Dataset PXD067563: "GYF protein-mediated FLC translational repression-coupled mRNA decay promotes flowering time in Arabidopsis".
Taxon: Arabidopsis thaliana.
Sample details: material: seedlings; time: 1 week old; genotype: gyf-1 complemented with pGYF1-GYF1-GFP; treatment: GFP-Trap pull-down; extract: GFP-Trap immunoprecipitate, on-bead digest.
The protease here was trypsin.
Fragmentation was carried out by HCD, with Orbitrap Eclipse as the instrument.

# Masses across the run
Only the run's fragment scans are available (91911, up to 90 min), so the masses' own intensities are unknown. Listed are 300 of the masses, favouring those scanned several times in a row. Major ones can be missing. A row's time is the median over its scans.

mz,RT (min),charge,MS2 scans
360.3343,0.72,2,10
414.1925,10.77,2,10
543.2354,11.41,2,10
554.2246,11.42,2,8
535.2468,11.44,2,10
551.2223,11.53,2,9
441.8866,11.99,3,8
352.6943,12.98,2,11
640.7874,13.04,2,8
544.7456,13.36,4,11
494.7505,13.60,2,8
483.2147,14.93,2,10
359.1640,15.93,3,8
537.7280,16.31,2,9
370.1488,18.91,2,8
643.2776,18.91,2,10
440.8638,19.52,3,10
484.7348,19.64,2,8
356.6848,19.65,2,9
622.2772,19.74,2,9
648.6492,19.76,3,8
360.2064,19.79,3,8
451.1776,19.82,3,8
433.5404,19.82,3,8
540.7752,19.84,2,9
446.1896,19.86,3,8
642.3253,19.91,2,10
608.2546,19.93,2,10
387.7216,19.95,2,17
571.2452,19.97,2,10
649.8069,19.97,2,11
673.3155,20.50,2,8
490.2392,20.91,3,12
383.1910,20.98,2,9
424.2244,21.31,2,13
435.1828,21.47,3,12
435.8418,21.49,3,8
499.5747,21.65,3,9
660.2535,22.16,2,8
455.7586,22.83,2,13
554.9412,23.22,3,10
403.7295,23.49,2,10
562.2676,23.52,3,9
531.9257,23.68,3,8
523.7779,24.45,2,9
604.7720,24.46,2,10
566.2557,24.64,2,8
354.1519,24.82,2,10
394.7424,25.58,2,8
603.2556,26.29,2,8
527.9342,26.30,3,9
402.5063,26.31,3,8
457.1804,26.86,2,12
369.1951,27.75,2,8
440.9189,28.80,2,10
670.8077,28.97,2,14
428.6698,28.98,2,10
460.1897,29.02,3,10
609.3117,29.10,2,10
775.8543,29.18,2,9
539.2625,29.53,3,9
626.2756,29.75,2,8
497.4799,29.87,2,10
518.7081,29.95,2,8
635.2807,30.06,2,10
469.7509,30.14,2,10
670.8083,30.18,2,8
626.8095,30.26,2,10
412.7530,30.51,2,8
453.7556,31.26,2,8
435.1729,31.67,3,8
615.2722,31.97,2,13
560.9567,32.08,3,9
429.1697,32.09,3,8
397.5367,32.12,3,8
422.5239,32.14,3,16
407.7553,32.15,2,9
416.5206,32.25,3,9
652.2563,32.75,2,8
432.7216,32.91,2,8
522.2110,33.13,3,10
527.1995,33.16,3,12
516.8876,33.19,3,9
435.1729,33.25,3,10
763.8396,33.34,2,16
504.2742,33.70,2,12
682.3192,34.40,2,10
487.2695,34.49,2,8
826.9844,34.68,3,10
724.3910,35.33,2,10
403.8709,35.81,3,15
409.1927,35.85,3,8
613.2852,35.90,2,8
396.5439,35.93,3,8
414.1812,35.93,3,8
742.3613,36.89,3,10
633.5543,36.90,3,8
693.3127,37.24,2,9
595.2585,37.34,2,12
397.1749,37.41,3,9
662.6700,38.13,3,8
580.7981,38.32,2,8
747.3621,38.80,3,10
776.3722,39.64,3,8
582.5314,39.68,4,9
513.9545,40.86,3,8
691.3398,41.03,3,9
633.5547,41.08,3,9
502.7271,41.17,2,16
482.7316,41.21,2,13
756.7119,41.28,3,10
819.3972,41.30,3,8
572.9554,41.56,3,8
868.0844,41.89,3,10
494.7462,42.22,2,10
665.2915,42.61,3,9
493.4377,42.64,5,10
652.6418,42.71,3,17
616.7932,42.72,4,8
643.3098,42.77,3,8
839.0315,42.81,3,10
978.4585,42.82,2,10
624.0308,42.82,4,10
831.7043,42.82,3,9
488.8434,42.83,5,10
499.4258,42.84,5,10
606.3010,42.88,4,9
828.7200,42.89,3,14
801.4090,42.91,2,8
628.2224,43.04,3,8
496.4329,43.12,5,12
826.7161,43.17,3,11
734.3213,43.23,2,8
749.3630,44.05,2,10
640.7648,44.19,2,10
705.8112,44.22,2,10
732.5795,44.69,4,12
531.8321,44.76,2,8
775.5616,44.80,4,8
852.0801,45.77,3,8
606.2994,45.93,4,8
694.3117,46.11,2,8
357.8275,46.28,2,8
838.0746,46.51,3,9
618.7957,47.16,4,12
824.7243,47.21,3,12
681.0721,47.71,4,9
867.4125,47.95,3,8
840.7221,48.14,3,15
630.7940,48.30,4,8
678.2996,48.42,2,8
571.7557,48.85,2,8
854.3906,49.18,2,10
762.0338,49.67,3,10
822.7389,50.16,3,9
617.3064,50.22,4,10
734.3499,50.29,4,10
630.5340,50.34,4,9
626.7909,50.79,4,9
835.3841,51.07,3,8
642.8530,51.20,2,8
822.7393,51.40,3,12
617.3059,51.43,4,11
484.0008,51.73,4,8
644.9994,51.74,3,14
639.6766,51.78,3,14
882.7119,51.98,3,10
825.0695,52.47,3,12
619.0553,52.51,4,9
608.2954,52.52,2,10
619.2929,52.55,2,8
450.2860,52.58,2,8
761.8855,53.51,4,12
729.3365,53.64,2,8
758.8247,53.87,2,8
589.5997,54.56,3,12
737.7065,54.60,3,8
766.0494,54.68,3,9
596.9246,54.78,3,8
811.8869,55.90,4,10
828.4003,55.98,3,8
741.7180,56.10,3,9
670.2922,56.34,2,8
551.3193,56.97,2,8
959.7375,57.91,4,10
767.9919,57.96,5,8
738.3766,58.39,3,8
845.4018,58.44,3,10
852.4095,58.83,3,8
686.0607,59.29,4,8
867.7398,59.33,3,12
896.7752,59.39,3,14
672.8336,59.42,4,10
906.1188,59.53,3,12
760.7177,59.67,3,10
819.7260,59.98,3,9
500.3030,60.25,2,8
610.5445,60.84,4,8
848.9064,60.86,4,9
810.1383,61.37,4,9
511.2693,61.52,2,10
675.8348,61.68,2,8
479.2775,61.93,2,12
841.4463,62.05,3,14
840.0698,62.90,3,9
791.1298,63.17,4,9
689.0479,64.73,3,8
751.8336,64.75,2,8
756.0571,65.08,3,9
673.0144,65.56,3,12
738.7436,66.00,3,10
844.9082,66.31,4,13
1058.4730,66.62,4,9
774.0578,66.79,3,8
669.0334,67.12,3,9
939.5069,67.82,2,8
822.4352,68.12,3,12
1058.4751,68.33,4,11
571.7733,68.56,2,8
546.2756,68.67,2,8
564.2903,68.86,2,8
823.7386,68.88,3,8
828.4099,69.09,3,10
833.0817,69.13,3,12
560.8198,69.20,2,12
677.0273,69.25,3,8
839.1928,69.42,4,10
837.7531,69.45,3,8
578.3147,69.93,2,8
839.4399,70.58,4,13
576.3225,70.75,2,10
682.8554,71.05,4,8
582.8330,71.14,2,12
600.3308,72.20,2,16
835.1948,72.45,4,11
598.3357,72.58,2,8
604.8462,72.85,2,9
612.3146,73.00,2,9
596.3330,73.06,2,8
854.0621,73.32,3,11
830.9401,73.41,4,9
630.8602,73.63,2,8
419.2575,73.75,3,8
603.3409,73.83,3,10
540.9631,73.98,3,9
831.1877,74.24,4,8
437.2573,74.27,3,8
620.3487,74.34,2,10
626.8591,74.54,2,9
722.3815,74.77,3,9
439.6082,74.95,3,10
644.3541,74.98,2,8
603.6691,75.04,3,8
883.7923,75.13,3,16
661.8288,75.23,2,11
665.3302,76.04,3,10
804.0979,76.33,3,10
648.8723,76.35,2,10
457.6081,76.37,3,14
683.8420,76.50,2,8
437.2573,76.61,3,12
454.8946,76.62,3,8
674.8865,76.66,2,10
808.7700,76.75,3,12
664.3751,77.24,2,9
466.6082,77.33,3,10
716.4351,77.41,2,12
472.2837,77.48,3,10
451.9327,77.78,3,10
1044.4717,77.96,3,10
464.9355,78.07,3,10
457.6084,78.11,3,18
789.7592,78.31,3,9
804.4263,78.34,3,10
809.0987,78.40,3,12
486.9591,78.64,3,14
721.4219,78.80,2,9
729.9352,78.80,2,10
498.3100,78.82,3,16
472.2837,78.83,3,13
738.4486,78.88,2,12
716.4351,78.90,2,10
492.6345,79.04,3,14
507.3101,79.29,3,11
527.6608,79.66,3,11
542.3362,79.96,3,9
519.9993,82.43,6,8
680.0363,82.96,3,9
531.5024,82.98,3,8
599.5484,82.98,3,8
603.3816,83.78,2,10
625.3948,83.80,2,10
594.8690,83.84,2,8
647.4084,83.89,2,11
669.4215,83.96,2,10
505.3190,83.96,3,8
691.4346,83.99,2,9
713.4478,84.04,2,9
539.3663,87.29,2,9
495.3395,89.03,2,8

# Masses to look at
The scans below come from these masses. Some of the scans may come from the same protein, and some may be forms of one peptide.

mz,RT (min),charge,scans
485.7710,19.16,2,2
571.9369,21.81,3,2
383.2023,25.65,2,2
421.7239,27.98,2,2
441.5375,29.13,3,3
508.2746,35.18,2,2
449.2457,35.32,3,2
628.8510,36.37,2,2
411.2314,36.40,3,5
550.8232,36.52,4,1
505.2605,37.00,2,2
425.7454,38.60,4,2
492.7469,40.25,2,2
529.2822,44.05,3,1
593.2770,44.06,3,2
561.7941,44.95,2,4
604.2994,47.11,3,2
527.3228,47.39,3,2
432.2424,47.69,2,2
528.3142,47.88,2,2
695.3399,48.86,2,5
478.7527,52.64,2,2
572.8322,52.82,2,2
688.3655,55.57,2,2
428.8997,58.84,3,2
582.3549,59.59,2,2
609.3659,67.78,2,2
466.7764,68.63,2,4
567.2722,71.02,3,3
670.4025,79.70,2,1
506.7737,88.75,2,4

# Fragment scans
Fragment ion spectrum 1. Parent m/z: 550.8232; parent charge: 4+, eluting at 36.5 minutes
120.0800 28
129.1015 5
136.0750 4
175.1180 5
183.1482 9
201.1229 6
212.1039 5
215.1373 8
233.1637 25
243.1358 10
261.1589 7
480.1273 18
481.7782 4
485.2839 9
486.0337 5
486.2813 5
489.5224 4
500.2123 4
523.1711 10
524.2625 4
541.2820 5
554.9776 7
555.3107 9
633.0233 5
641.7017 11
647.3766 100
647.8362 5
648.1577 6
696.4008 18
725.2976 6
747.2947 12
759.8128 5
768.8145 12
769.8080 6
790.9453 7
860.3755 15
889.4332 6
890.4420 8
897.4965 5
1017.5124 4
Ion assignments: nothing assigned
Peptide: no reliable match

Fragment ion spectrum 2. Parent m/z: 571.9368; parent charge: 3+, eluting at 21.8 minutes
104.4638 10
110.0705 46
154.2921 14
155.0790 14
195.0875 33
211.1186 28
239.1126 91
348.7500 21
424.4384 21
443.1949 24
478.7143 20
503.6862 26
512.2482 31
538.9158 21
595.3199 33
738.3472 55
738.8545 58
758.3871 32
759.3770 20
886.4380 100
Ion assignments: 595.3199 y5 | 758.3871 y6 | 886.4380 y8 | 512.2482 y9^2 | 738.3472 y13^2 | 239.1126 b2 | 443.1949 b8^2 | 478.7143 b9^2 | 211.1186 a2 | 195.0875 internal-HG | 110.0705 imm(H) | 738.8545 y13^2+i
Peptide: THYSTTHGAYYSGLR (90%)

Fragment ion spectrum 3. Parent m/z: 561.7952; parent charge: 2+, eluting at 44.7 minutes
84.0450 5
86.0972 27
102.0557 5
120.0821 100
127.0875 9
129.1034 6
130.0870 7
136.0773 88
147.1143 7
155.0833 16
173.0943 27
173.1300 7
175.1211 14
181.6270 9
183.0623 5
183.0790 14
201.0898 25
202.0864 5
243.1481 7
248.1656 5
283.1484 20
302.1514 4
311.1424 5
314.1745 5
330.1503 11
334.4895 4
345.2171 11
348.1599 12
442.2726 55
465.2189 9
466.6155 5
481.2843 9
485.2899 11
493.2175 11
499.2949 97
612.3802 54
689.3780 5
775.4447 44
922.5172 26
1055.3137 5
Ion assignments: 147.1143 y1 | 248.1656 y2 | 345.2171 y3 | 442.2726 y4 | 499.2949 y5 | 612.3802 y6 | 775.4447 y7 | 922.5172 y8 | 201.0898 b2 | 348.1599 b3 | 129.1034 y1-H2O | 130.0870 y1-NH3 | 481.2843 y5-H2O | 183.0790 b2-H2O | 330.1503 b3-H2O | 493.2175 b4-H2O | 102.0557 a1 | 173.0943 a2 | 127.0875 internal-GP-CO | 155.0833 internal-GP | 283.1484 internal-FY-CO | 311.1424 internal-FY | 84.0450 imm(E-H2O) | 86.0972 imm(L/I) | 120.0821 imm(F) | 136.0773 imm(Y)
Peptide: EAFYLGPPTK (99%)

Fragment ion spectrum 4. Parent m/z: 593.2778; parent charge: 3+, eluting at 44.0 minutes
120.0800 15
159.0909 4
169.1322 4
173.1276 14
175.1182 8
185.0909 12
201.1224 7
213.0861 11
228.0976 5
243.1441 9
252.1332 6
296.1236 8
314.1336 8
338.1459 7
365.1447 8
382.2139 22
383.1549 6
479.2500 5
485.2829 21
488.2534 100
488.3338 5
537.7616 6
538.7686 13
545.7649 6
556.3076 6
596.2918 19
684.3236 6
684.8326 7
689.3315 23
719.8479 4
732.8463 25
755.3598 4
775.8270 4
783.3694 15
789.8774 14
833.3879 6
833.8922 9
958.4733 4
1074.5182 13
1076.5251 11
Ion assignments: 175.1182 y1 | 382.2139 y6^2 | 488.2534 y8^2 | 545.7649 y9^2 | 596.2918 y10^2 | 689.3315 y11^2 | 732.8463 y12^2 | 783.3694 y13^2 | 213.0861 b2 | 314.1336 b3 | 958.4733 y8-NH3 | 479.2500 y8-H2O^2 | 296.1236 b3-H2O | 383.1549 b4-H2O | 185.0909 a2 | 120.0800 imm(F) | 159.0909 imm(W)
Peptide: DPTSWTDPDTFRPSR (99%)

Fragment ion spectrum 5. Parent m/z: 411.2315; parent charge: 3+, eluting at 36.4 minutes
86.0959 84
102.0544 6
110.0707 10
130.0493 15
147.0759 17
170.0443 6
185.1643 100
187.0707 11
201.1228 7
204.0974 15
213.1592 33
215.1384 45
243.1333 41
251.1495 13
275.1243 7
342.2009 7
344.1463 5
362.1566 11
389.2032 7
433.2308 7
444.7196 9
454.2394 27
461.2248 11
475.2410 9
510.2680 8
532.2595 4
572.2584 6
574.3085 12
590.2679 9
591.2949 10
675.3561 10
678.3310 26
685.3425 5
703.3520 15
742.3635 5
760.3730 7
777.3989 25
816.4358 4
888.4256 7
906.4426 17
Ion assignments: 147.0759 y1 | 204.0974 y2 | 454.2394 y4 | 591.2949 y5 | 678.3310 y6 | 777.3989 y7 | 389.2032 y7^2 | 906.4426 y8 | 510.2680 y9^2 | 213.1592 b2 | 130.0493 y1-NH3 | 187.0707 y2-NH3 | 760.3730 y7-NH3 | 888.4256 y8-H2O | 444.7196 y8-H2O^2 | 185.1643 a2 | 215.1384 internal-LE-CO | 243.1333 internal-LE | 251.1495 internal-HL | 275.1243 internal-HH | 342.2009 internal-VLE | 344.1463 internal-SHH-H2O | 362.1566 internal-SHH | 461.2248 internal-VSHH | 475.2410 internal-SHHL | 86.0959 imm(L/I) | 102.0544 imm(E) | 110.0707 imm(H)
Peptide: LVLEVSHHLGQ (99%)

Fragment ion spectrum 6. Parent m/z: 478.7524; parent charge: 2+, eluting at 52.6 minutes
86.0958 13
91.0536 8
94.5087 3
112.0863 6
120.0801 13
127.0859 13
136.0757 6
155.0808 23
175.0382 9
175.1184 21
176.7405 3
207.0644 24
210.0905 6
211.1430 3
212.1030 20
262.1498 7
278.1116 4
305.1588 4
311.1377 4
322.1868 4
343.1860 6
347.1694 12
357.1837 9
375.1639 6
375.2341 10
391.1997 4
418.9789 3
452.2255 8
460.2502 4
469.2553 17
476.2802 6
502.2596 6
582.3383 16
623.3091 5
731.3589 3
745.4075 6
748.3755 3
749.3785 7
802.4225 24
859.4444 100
Ion assignments: 175.1184 y1 | 322.1868 y2 | 469.2553 y3 | 582.3383 y4 | 745.4075 y5 | 802.4225 y6 | 859.4444 y7 | 155.0808 b2 | 212.1030 b3 | 375.1639 b4 | 305.1588 y2-NH3 | 452.2255 y3-NH3 | 127.0859 a2 | 347.1694 a4 | 278.1116 internal-GGY | 391.1997 internal-GGYI | 86.0958 imm(L/I) | 112.0863 imm(R-NH3) | 120.0801 imm(F) | 136.0757 imm(Y)
Peptide: PGGYIFFR (99%)

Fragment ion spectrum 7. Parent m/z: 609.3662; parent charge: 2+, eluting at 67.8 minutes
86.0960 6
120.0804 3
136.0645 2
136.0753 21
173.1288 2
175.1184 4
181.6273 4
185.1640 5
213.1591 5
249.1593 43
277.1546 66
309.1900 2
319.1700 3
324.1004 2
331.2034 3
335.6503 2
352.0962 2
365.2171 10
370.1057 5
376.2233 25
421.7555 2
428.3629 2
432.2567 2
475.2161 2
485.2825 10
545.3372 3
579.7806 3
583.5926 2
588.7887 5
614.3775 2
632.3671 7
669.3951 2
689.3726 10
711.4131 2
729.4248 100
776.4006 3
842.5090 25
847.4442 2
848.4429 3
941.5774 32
Ion assignments: 175.1184 y1 | 319.1700 y3 | 432.2567 y4 | 545.3372 y5 | 632.3671 y6 | 729.4248 y7 | 365.2171 y7^2 | 842.5090 y8 | 421.7555 y8^2 | 941.5774 y9 | 277.1546 b2 | 376.2233 b3 | 711.4131 y7-H2O | 249.1593 a2 | 185.1640 internal-LV-CO | 213.1591 internal-LV | 86.0960 imm(L/I) | 136.0753 imm(Y)
Peptide: YLVLPSLISGR (99%)

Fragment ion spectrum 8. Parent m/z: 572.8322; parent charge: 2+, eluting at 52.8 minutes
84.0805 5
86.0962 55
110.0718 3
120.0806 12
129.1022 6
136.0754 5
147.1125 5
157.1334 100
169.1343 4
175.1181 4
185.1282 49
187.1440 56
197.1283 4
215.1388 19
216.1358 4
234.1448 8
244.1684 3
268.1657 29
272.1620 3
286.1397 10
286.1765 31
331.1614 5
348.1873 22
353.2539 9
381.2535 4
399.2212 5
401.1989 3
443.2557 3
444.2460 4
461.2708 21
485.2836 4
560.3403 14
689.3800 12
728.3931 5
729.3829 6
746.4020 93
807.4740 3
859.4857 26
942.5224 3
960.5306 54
Ion assignments: 147.1125 y1 | 234.1448 y2 | 348.1873 y3 | 461.2708 y4 | 560.3403 y5 | 689.3800 y6 | 746.4020 y7 | 859.4857 y8 | 960.5306 y9 | 185.1282 b2 | 286.1765 b3 | 129.1022 y1-H2O | 216.1358 y2-H2O | 331.1614 y3-NH3 | 443.2557 y4-H2O | 444.2460 y4-NH3 | 272.1620 y5-NH3^2 | 728.3931 y7-H2O | 729.3829 y7-NH3 | 942.5224 y9-H2O | 268.1657 b3-H2O | 157.1334 a2 | 187.1440 internal-IT-CO | 197.1283 internal-IT-H2O | 215.1388 internal-IT | 286.1397 internal-GEV | 399.2212 internal-LGEV | 401.1989 internal-TLGE | 84.0805 imm(K-NH3) | 86.0962 imm(L/I)
Peptide: AITLGEVLNSK (99%)

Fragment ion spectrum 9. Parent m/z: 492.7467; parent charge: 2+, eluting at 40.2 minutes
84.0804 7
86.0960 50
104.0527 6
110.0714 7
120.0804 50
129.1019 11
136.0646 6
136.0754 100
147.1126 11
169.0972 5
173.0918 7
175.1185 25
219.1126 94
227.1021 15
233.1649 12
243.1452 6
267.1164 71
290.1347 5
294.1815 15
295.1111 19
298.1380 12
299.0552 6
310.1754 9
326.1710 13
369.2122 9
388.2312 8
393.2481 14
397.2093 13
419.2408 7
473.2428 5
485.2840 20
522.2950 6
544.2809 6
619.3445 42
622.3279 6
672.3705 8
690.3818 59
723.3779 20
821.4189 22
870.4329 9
Ion assignments: 147.1126 y1 | 294.1815 y2 | 393.2481 y3 | 522.2950 y4 | 619.3445 y5 | 310.1754 y5^2 | 690.3818 y6 | 821.4189 y7 | 295.1111 b2 | 129.1019 y1-H2O | 672.3705 y6-H2O | 267.1164 a2 | 169.0972 internal-AP | 227.1021 internal-PE | 298.1380 internal-APE | 326.1710 internal-PEV | 397.2093 internal-APEV | 473.2428 internal-PEVF | 84.0804 imm(K-NH3) | 104.0527 imm(M) | 120.0804 imm(F) | 136.0754 imm(Y)
Peptide: YMAPEVFK (99%)

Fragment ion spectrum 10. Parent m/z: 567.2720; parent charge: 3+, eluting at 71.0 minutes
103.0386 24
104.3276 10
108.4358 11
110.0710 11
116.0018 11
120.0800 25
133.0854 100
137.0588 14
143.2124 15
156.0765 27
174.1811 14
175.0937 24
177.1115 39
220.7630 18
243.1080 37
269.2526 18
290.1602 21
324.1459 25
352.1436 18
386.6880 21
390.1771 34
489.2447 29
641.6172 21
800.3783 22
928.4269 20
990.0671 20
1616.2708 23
Ion assignments: 156.0765 y1 | 243.1080 y2 | 390.1771 y3 | 489.2447 y4 | 386.6880 y6^2 | 324.1459 b2 | 928.4269 b7 | 110.0710 imm(H) | 120.0800 imm(F)
Peptide: HWITFNEPWVFSH (99%)

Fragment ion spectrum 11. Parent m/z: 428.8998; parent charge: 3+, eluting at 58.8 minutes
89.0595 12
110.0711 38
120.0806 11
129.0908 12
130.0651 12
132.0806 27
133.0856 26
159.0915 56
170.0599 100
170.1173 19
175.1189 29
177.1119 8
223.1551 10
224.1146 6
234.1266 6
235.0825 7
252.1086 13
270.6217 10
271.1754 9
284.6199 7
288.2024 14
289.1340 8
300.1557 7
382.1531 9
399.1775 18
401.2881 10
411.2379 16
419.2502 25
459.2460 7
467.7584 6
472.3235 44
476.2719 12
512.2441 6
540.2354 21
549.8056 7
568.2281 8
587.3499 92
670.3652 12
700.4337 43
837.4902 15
Ion assignments: 175.1189 y1 | 288.2024 y2 | 401.2881 y3 | 472.3235 y4 | 587.3499 y5 | 700.4337 y6 | 837.4902 y7 | 419.2502 y7^2 | 476.2719 y8^2 | 549.8056 y9^2 | 271.1754 y2-NH3 | 467.7584 y8-NH3^2 | 568.2281 b4-NH3 | 284.6199 b4-NH3^2 | 224.1146 internal-NH-CO | 252.1086 internal-NH | 300.1557 internal-IDA | 399.1775 internal-FNH | 110.0711 imm(H) | 120.0806 imm(F) | 159.0915 imm(W)
Peptide: WFNHIDALLR (99%)

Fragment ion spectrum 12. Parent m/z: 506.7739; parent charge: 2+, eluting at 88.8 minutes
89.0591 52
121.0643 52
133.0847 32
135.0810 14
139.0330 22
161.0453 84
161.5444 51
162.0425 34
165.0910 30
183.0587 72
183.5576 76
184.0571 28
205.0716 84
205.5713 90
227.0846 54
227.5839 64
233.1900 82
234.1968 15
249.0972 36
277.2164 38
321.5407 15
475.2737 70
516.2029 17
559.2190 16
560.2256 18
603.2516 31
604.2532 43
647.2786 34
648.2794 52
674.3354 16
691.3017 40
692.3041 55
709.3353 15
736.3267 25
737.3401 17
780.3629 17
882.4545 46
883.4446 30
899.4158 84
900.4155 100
Ion assignments: nothing assigned
Peptide: none found

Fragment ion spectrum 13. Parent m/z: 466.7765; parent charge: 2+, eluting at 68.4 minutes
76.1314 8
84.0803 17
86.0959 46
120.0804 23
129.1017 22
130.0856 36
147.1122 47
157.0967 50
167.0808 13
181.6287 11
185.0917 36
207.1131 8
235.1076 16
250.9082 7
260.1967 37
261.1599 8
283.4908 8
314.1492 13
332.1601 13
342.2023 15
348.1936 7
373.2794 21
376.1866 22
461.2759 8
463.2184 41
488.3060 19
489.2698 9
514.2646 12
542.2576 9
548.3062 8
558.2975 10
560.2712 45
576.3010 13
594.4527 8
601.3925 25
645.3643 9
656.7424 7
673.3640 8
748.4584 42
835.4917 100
Ion assignments: 147.1122 y1 | 260.1967 y2 | 373.2794 y3 | 488.3060 y4 | 601.3925 y5 | 748.4584 y6 | 835.4917 y7 | 185.0917 b2 | 332.1601 b3 | 560.2712 b5 | 129.1017 y1-H2O | 130.0856 y1-NH3 | 167.0808 b2-H2O | 314.1492 b3-H2O | 542.2576 b5-H2O | 157.0967 a2 | 207.1131 internal-SF-CO | 235.1076 internal-SF | 261.1599 internal-FL | 342.2023 internal-LDI | 348.1936 internal-SFL | 376.1866 internal-FLD | 463.2184 internal-SFLD | 489.2698 internal-FLDI | 84.0803 imm(K-NH3) | 86.0959 imm(L/I) | 120.0804 imm(F)
Peptide: PSFLDILK (99%)

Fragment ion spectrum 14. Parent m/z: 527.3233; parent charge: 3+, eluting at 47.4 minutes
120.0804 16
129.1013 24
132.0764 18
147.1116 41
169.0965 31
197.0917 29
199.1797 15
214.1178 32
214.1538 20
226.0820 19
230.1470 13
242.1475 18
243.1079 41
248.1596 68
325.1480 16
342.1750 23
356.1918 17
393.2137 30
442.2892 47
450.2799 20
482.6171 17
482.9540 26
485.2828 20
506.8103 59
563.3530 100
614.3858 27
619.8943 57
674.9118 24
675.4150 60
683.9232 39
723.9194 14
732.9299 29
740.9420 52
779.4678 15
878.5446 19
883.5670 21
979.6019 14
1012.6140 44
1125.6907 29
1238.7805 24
Ion assignments: 147.1116 y1 | 248.1596 y2 | 614.3858 y6 | 883.5670 y8 | 442.2892 y8^2 | 1012.6140 y9 | 506.8103 y9^2 | 1125.6907 y10 | 563.3530 y10^2 | 1238.7805 y11 | 619.8943 y11^2 | 683.9232 y12^2 | 740.9420 y13^2 | 214.1178 b2 | 342.1750 b3 | 129.1013 y1-H2O | 230.1470 y2-H2O | 674.9118 y12-H2O^2 | 675.4150 y12-NH3^2 | 197.0917 b2-NH3 | 325.1480 b3-NH3 | 214.1538 internal-QL-CO | 242.1475 internal-QL | 243.1079 internal-NQ | 356.1918 internal-NQL
Peptide: VNQLIEIRPGIVTK (99%)

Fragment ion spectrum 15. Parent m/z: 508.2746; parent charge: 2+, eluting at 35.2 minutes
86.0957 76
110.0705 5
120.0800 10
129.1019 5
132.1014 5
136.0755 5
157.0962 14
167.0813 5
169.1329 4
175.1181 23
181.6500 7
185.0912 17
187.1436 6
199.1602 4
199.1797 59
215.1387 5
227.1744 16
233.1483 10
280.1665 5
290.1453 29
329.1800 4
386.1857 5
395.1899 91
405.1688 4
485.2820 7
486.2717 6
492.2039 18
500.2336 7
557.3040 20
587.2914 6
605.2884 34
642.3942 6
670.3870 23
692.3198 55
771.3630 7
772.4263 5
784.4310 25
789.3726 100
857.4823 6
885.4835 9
Ion assignments: 175.1181 y1 | 290.1453 y2 | 405.1688 y3 | 492.2039 y4 | 605.2884 y5 | 692.3198 y6 | 789.3726 y7 | 395.1899 y7^2 | 227.1744 b2 | 771.3630 y7-H2O | 386.1857 y7-H2O^2 | 199.1797 a2 | 157.0962 internal-PS-CO | 167.0813 internal-PS-H2O | 185.0912 internal-PS | 500.2336 internal-PSLSD | 86.0957 imm(L/I)
Peptide: ILPSLSDDR (99%)

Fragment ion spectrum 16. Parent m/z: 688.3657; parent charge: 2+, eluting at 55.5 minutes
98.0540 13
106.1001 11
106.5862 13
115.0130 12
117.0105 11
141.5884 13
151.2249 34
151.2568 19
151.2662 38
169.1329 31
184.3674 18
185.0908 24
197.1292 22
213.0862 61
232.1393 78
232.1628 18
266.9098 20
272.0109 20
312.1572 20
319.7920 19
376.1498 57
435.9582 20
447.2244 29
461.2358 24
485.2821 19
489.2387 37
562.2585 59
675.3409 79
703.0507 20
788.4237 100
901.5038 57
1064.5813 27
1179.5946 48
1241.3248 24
Ion assignments: 232.1393 y2 | 562.2585 y5 | 675.3409 y6 | 788.4237 y7 | 901.5038 y8 | 1064.5813 y9 | 1179.5946 y10 | 197.1292 b2 | 312.1572 b3 | 169.1329 a2 | 185.0908 internal-PD-CO | 213.0862 internal-PD | 376.1498 internal-PDY
Peptide: VPDYLLLTNN[Deamidated]GR (98%)

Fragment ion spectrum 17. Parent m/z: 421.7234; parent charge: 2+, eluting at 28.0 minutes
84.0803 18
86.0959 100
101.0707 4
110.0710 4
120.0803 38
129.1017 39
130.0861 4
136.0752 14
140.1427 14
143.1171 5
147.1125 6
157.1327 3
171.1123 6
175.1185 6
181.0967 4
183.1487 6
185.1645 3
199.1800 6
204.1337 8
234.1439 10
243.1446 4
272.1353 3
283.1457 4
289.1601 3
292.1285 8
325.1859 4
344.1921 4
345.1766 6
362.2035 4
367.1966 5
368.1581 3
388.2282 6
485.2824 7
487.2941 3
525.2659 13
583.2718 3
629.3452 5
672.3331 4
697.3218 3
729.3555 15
Ion assignments: 147.1125 y1 | 234.1439 y2 | 362.2035 y3 | 525.2659 y4 | 672.3331 y5 | 729.3555 y6 | 171.1123 b2 | 129.1017 y1-H2O | 130.0861 y1-NH3 | 344.1921 y3-H2O | 345.1766 y3-NH3 | 143.1171 a2 | 292.1285 internal-YQ | 368.1581 internal-GFY | 84.0803 imm(K-NH3) | 86.0959 imm(L/I) | 101.0707 imm(Q) | 120.0803 imm(F) | 136.0752 imm(Y)
Peptide: LGFYQSK (99%)

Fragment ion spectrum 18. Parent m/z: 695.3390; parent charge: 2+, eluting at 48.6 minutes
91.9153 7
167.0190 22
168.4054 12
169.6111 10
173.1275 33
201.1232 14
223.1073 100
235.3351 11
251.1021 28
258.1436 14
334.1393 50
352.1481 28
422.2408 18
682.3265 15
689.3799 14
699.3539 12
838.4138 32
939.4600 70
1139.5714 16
Ion assignments: 422.2408 y3 | 682.3265 y5 | 838.4138 y7 | 939.4600 y8 | 1139.5714 y10 | 251.1021 b2 | 352.1481 b3 | 258.1436 y2-NH3 | 334.1393 b3-H2O | 223.1073 a2 | 173.1275 internal-TV-CO | 201.1232 internal-TV
Peptide: SYTVTGVEMFQK (99%)

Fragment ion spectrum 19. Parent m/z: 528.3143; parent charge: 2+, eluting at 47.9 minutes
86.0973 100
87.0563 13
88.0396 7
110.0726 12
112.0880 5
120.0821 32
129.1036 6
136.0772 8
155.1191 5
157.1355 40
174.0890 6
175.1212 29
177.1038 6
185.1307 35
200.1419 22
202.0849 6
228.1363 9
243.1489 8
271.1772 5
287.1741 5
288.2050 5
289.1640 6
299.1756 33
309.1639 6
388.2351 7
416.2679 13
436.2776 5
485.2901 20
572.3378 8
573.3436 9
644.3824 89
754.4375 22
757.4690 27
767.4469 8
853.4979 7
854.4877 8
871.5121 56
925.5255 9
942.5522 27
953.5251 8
Ion assignments: 175.1212 y1 | 288.2050 y2 | 416.2679 y3 | 644.3824 y5 | 757.4690 y6 | 871.5121 y7 | 942.5522 y8 | 185.1307 b2 | 299.1756 b3 | 853.4979 y7-H2O | 854.4877 y7-NH3 | 925.5255 y8-NH3 | 157.1355 a2 | 271.1772 a3 | 200.1419 internal-NI-CO | 228.1363 internal-NI | 86.0973 imm(L/I) | 87.0563 imm(N) | 88.0396 imm(D) | 112.0880 imm(R-NH3)
Peptide: LANIDLQIR (99%)

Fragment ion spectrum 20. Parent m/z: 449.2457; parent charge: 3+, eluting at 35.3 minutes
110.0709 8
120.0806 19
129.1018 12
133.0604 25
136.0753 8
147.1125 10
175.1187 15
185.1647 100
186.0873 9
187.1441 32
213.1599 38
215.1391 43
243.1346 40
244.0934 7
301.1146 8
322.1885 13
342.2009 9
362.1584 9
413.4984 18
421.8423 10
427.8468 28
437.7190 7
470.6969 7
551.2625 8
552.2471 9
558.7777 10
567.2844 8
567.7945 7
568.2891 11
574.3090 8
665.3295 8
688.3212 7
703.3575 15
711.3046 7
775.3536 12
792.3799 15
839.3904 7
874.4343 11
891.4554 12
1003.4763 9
Against scan 5, the neutral mass is about 114.04 Da heavier. Shared peaks include scan 5's b2. Moved by the same mass, divided by the ion's charge: scan 5's y4 to 568.2891 (y5 here), y6 to 792.3799 (y7 here), y7 to 891.4554 (y8 here), y9^2 to 567.2844 (y10^2 here).
Ion assignments: 133.0604 y1 | 568.2891 y5 | 792.3799 y7 | 891.4554 y8 | 567.2844 y10^2 | 213.1599 b2 | 244.0934 y2-NH3 | 301.1146 y3-NH3 | 551.2625 y5-NH3 | 688.3212 y6-NH3 | 775.3536 y7-NH3 | 437.7190 y8-NH3^2 | 1003.4763 y9-NH3 | 558.7777 y10-NH3^2 | 185.1647 a2 | 186.0873 internal-GQ | 215.1391 internal-LE-CO | 243.1346 internal-LE | 342.2009 internal-VLE | 362.1584 internal-SHH | 110.0709 imm(H)
Peptide: LVLEVSHHLGQN (90%)

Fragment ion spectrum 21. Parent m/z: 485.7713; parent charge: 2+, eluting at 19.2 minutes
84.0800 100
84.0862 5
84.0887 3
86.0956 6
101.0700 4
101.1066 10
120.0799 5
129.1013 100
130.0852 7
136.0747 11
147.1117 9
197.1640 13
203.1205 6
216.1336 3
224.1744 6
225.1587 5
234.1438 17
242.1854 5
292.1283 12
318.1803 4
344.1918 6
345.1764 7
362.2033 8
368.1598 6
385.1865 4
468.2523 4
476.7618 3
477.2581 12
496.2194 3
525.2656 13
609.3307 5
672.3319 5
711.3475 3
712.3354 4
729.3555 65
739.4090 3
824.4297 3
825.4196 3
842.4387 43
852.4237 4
Against scan 17, the neutral mass is about 128.10 Da heavier. Recurring here: that scan's y1, y2, y3, y4, y5 and y6.
Ion assignments: 147.1117 y1 | 234.1438 y2 | 362.2033 y3 | 525.2656 y4 | 672.3319 y5 | 729.3555 y6 | 842.4387 y7 | 242.1854 b2 | 609.3307 b5 | 824.4297 b7 | 129.1013 y1-H2O | 130.0852 y1-NH3 | 216.1336 y2-H2O | 344.1918 y3-H2O | 345.1764 y3-NH3 | 711.3475 y6-H2O | 712.3354 y6-NH3 | 825.4196 y7-NH3 | 224.1744 b2-H2O | 225.1587 b2-NH3 | 101.1066 a1 | 476.7618 parent-H2O^2 | 477.2581 parent-NH3^2 | 292.1283 internal-YQ | 318.1803 internal-LGF | 368.1598 internal-GFY | 496.2194 internal-GFYQ | 84.0800 imm(K-NH3) | 86.0956 imm(L/I) | 101.0700 imm(Q) | 120.0799 imm(F) | 136.0747 imm(Y)
Peptide: KLGFYQSK (99%)

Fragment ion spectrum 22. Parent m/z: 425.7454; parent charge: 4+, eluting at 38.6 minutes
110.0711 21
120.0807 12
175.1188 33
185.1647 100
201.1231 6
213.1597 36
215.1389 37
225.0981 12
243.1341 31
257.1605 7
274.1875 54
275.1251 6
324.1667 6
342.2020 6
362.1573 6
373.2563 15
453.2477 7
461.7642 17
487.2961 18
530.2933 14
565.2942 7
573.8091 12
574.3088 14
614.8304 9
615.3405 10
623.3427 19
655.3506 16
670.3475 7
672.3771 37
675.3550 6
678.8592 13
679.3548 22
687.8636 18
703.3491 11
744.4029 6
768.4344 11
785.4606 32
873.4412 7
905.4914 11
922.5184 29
Against scan 20, the neutral mass is about 354.24 Da heavier. Recurring here: that scan's b2. Moved by the same mass, divided by the ion's charge: scan 20's y1 to 487.2961 (y4 here), y5 to 922.5184 (y8 here), y10^2 to 744.4029 (y13^2 here).
Ion assignments: 175.1188 y1 | 274.1875 y2 | 373.2563 y3 | 487.2961 y4 | 672.3771 y6 | 785.4606 y7 | 922.5184 y8 | 461.7642 y8^2 | 530.2933 y9^2 | 573.8091 y10^2 | 623.3427 y11^2 | 687.8636 y12^2 | 744.4029 y13^2 | 213.1597 b2 | 257.1605 y2-NH3 | 655.3506 y6-NH3 | 768.4344 y7-NH3 | 905.4914 y8-NH3 | 453.2477 y8-NH3^2 | 565.2942 y10-NH3^2 | 614.8304 y11-NH3^2 | 678.8592 y12-H2O^2 | 679.3548 y12-NH3^2 | 185.1647 a2 | 215.1389 internal-LE-CO | 225.0981 internal-SH | 243.1341 internal-LE | 275.1251 internal-HH | 324.1667 internal-VSH | 342.2020 internal-VLE | 362.1573 internal-SHH | 110.0711 imm(H) | 574.3088 y10^2+i
Peptide: LVLEVSHHLGQNVVR (99%)

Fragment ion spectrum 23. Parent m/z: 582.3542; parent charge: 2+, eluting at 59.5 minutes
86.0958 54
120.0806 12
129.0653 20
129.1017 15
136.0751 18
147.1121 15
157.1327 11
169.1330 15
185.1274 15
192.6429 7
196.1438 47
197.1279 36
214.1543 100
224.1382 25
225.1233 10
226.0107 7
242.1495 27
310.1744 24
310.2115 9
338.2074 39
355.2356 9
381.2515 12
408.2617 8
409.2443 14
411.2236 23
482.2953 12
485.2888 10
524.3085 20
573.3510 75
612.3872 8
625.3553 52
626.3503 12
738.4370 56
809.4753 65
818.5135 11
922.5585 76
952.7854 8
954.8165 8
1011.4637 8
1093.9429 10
Ion assignments: 147.1121 y1 | 310.1744 y2 | 411.2236 y3 | 524.3085 y4 | 625.3553 y5 | 738.4370 y6 | 809.4753 y7 | 922.5585 y8 | 242.1495 b2 | 355.2356 b3 | 129.1017 y1-H2O | 224.1382 b2-H2O | 225.1233 b2-NH3 | 338.2074 b3-NH3 | 408.2617 b4-H2O | 409.2443 b4-NH3 | 214.1543 a2 | 573.3510 parent-H2O^2 | 157.1327 internal-LA-CO | 185.1274 internal-LA | 86.0958 imm(L/I) | 136.0751 imm(Y)
Peptide: QILALTLTYK (99%)

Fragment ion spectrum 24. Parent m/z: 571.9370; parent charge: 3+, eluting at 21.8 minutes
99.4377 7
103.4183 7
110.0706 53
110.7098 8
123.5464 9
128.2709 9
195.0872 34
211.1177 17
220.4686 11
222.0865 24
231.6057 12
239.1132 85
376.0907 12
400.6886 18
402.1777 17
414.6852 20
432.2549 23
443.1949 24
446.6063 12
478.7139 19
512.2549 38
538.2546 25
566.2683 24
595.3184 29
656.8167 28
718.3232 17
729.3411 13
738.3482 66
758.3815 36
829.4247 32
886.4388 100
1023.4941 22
Same precursor as scan 2 and at about the same time. The peaks in common include scan 2's b2, b8^2, b9^2, y5, y6, y8, y9^2 and y13^2.
Ion assignments: 432.2549 y4 | 595.3184 y5 | 758.3815 y6 | 829.4247 y7 | 886.4388 y8 | 1023.4941 y9 | 512.2549 y9^2 | 656.8167 y12^2 | 738.3482 y13^2 | 538.2546 y14^3 | 239.1132 b2 | 402.1777 b3 | 414.6852 b7^2 | 443.1949 b8^2 | 478.7139 b9^2 | 729.3411 y13-H2O^2 | 211.1177 a2 | 195.0872 internal-HG | 110.0706 imm(H)
Peptide: THYSTTHGAYYSGLR (99%)

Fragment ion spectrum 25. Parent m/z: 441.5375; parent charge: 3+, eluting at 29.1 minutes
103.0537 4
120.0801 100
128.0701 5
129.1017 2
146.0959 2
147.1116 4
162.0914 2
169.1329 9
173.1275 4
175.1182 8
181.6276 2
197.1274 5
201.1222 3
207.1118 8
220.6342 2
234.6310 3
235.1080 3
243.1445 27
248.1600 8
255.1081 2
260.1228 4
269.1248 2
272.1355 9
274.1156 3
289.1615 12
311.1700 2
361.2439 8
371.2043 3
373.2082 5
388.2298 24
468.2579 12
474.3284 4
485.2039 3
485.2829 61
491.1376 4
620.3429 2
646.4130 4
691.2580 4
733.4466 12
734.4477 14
Ion assignments: nothing assigned
Peptide: no confident match

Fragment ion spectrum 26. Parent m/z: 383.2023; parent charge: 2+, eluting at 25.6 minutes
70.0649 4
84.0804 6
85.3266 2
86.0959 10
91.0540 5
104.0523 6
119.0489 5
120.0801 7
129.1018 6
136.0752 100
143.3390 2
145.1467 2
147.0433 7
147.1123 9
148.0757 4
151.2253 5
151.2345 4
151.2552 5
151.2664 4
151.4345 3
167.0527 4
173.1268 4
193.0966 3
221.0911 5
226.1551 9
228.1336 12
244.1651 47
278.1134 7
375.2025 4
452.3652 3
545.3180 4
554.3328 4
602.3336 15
Ion assignments: 147.1123 y1 | 244.1651 y2 | 375.2025 y3 | 545.3180 y5 | 602.3336 y6 | 221.0911 b2 | 278.1134 b3 | 129.1018 y1-H2O | 226.1551 y2-H2O | 193.0966 a2 | 228.1336 internal-GGL | 70.0649 imm(P) | 84.0804 imm(K-NH3) | 86.0959 imm(L/I) | 104.0523 imm(M) | 136.0752 imm(Y)
Peptide: YGGLMPK (99%)

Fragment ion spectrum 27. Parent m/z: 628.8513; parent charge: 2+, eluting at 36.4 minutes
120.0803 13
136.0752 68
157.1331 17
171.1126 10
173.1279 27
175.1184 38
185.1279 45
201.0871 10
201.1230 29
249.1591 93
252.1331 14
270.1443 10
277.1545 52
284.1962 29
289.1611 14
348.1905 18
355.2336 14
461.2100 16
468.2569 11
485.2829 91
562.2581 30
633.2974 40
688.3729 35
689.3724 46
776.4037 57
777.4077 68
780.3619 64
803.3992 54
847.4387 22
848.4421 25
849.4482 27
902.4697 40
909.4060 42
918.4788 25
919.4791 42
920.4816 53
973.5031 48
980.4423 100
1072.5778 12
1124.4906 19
Ion assignments: 175.1184 y1 | 289.1611 y2 | 688.3729 y7 | 803.3992 y8 | 902.4697 y9 | 973.5031 y10 | 1072.5778 y11 | 185.1279 b2 | 284.1962 b3 | 355.2336 b4 | 157.1331 a2
Peptide: ALVAVDSGAAINR (99%)

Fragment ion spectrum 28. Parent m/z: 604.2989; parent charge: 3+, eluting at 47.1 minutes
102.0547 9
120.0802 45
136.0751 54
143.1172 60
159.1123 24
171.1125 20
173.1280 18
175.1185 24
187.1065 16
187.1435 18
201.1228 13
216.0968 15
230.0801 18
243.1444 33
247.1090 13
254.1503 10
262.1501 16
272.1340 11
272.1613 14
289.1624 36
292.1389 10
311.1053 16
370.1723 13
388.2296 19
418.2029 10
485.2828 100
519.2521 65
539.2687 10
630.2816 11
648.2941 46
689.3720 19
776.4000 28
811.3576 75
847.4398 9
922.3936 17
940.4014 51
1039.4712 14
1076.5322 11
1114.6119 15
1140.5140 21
Ion assignments: 175.1185 y1 | 289.1624 y2 | 418.2029 y3 | 519.2521 y4 | 648.2941 y5 | 811.3576 y6 | 940.4014 y7 | 1039.4712 y8 | 1140.5140 y9 | 171.1125 b2 | 272.1613 b3 | 272.1340 y2-NH3 | 630.2816 y5-H2O | 922.3936 y7-H2O | 254.1503 b3-H2O | 143.1172 a2 | 173.1280 internal-TV-CO | 201.1228 internal-TV | 216.0968 internal-NT | 102.0547 imm(E) | 136.0751 imm(Y)
Peptide: GITINTATVEYETENR (99%)

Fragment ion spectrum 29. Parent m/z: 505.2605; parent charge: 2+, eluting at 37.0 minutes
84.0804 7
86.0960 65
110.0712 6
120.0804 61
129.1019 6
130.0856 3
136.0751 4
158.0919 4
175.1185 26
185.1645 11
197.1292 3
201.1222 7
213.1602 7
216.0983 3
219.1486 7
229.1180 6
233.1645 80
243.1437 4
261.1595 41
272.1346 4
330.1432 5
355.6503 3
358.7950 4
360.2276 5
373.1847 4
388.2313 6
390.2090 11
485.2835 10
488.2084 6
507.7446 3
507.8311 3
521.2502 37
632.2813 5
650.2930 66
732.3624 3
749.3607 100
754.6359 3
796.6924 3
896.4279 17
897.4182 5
Ion assignments: 175.1185 y1 | 390.2090 y3 | 521.2502 y4 | 650.2930 y5 | 749.3607 y6 | 896.4279 y7 | 261.1595 b2 | 360.2276 b3 | 158.0919 y1-NH3 | 373.1847 y3-NH3 | 632.2813 y5-H2O | 233.1645 a2 | 201.1222 internal-VE-CO | 216.0983 internal-SQ | 229.1180 internal-VE | 86.0960 imm(L/I) | 120.0804 imm(F)
Peptide: LFVEMSQR (99%)

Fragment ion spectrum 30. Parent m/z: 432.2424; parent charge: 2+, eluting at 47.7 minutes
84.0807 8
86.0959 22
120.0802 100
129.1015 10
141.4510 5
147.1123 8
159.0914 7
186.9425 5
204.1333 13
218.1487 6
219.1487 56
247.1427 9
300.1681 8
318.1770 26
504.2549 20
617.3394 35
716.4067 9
Ion assignments: 147.1123 y1 | 204.1333 y2 | 318.1770 y3 | 504.2549 y4 | 617.3394 y5 | 716.4067 y6 | 247.1427 b2 | 129.1015 y1-H2O | 300.1681 y3-H2O | 219.1487 a2 | 84.0807 imm(K-NH3) | 86.0959 imm(L/I) | 120.0802 imm(F) | 159.0914 imm(W)
Peptide: FVLWNGK (99%)

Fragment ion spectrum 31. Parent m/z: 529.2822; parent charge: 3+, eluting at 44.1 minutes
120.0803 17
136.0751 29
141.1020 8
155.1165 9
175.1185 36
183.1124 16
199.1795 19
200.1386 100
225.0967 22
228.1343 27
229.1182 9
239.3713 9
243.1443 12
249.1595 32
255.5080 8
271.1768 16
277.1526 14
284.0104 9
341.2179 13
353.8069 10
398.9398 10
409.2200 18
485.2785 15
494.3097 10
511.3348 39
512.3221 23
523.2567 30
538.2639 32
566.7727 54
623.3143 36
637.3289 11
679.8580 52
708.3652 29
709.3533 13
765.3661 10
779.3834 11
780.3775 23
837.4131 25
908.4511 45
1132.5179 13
Ion assignments: 175.1185 y1 | 409.2200 y3 | 538.2639 y4 | 637.3289 y5 | 708.3652 y6 | 837.4131 y7 | 908.4511 y8 | 523.2567 y9^2 | 566.7727 y10^2 | 623.3143 y11^2 | 679.8580 y12^2 | 228.1343 b2 | 341.2179 b3 | 200.1386 a2 | 225.0967 internal-SH | 229.1182 internal-VE | 136.0751 imm(Y)
Peptide: NLLISHAEAVEAYR (99%)

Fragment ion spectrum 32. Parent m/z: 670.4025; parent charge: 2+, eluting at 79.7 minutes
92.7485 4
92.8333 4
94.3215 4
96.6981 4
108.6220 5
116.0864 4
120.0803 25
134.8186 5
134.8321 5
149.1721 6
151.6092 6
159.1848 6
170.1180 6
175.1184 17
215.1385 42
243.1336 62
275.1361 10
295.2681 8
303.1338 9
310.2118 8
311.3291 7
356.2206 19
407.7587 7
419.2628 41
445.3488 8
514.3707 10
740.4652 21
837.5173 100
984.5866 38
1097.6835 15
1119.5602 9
Ion assignments: 175.1184 y1 | 514.3707 y4 | 740.4652 y6 | 837.5173 y7 | 419.2628 y7^2 | 984.5866 y8 | 243.1336 b2 | 356.2206 b3 | 215.1385 a2 | 120.0803 imm(F)
Peptide: ELIFPPELLLR (99%)

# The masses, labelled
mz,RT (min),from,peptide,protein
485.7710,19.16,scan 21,KLGFYQSK,MNB8.2
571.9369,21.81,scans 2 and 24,THYSTTHGAYYSGLR,PAO5
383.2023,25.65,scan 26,YGGLMPK,MHJ24.11
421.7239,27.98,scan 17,LGFYQSK,MNB8.2
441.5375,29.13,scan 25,no label,-
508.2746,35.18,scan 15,ILPSLSDDR,VIK
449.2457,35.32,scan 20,LVLEVSHHLGQN,At5g08670 (or a close relative)
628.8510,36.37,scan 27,ALVAVDSGAAINR,At3g58610
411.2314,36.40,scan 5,LVLEVSHHLGQ,At5g08670 (or a close relative)
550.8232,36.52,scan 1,no label,-
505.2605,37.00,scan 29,LFVEMSQR,PAO5
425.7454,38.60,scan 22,LVLEVSHHLGQNVVR,At5g08670 (or a close relative)
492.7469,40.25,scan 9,YMAPEVFK,VIK
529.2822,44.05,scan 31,NLLISHAEAVEAYR,BGLU23
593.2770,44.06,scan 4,DPTSWTDPDTFRPSR,CYP84A1
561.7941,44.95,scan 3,EAFYLGPPTK,TPP2
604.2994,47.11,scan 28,GITINTATVEYETENR,TUFA
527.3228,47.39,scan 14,VNQLIEIRPGIVTK,protein-synthesizing GTPase (A0A384KBB6)
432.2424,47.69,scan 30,FVLWNGK,PPOX1
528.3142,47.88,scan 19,LANIDLQIR,ACLA-3
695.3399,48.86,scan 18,SYTVTGVEMFQK,TUFA
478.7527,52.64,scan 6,PGGYIFFR,NMT2
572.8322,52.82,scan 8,AITLGEVLNSK,Selenoprotein O (A0A178U9F5)
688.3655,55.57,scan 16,VPDYLLLTNN[Deamidated]GR,TPP2
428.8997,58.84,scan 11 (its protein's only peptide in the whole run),WFNHIDALLR,At2g18110 (rests on one peptide)
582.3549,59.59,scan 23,QILALTLTYK,TPP2
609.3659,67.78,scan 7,YLVLPSLISGR,SBP1
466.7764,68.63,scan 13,PSFLDILK,VIK
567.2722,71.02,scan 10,HWITFNEPWVFSH,BGLU23
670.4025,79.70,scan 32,ELIFPPELLLR,XDH1 (or a close relative)
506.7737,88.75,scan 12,no label,-

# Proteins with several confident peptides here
- Scans 2, 24 and 29: 2 peptides of Probable polyamine oxidase 5 (PAO5, Q9SU79). These scans cover residues 330-337 and 506-520 of its 533 residues.
- Scans 3, 16 and 23: 3 peptides of Tripeptidyl-peptidase 2 (TPP2, F4JVN6). These scans cover residues 701-712, 939-948 and 1065-1074 of its 1380 residues.
- Scans 5, 20 and 22: 3 peptides of ATP synthase subunit beta-1, mitochondrial (At5g08670, P83483). These scans cover residues 120-134 of its 556 residues. Each could also come from a close relative.
- Scans 9, 13 and 15: 3 peptides of Serine/threonine-protein kinase VIK (VIK, Q9XI87). These scans cover residues 191-199, 332-339 and 411-418 of its 438 residues.
- Scans 10 and 31: 2 peptides of Beta-glucosidase 23 (BGLU23, Q9SR37). These scans cover residues 197-209 and 245-258 of its 524 residues.
- Scans 17 and 21: 2 peptides of At5g52960 (MNB8.2, Q9LVV6). These scans cover residues 102-109 of its 170 residues.
- Scans 18 and 28: 2 peptides of Elongation factor Tu, chloroplastic (TUFA, P17745). These scans cover residues 127-142 and 330-341 of its 476 residues.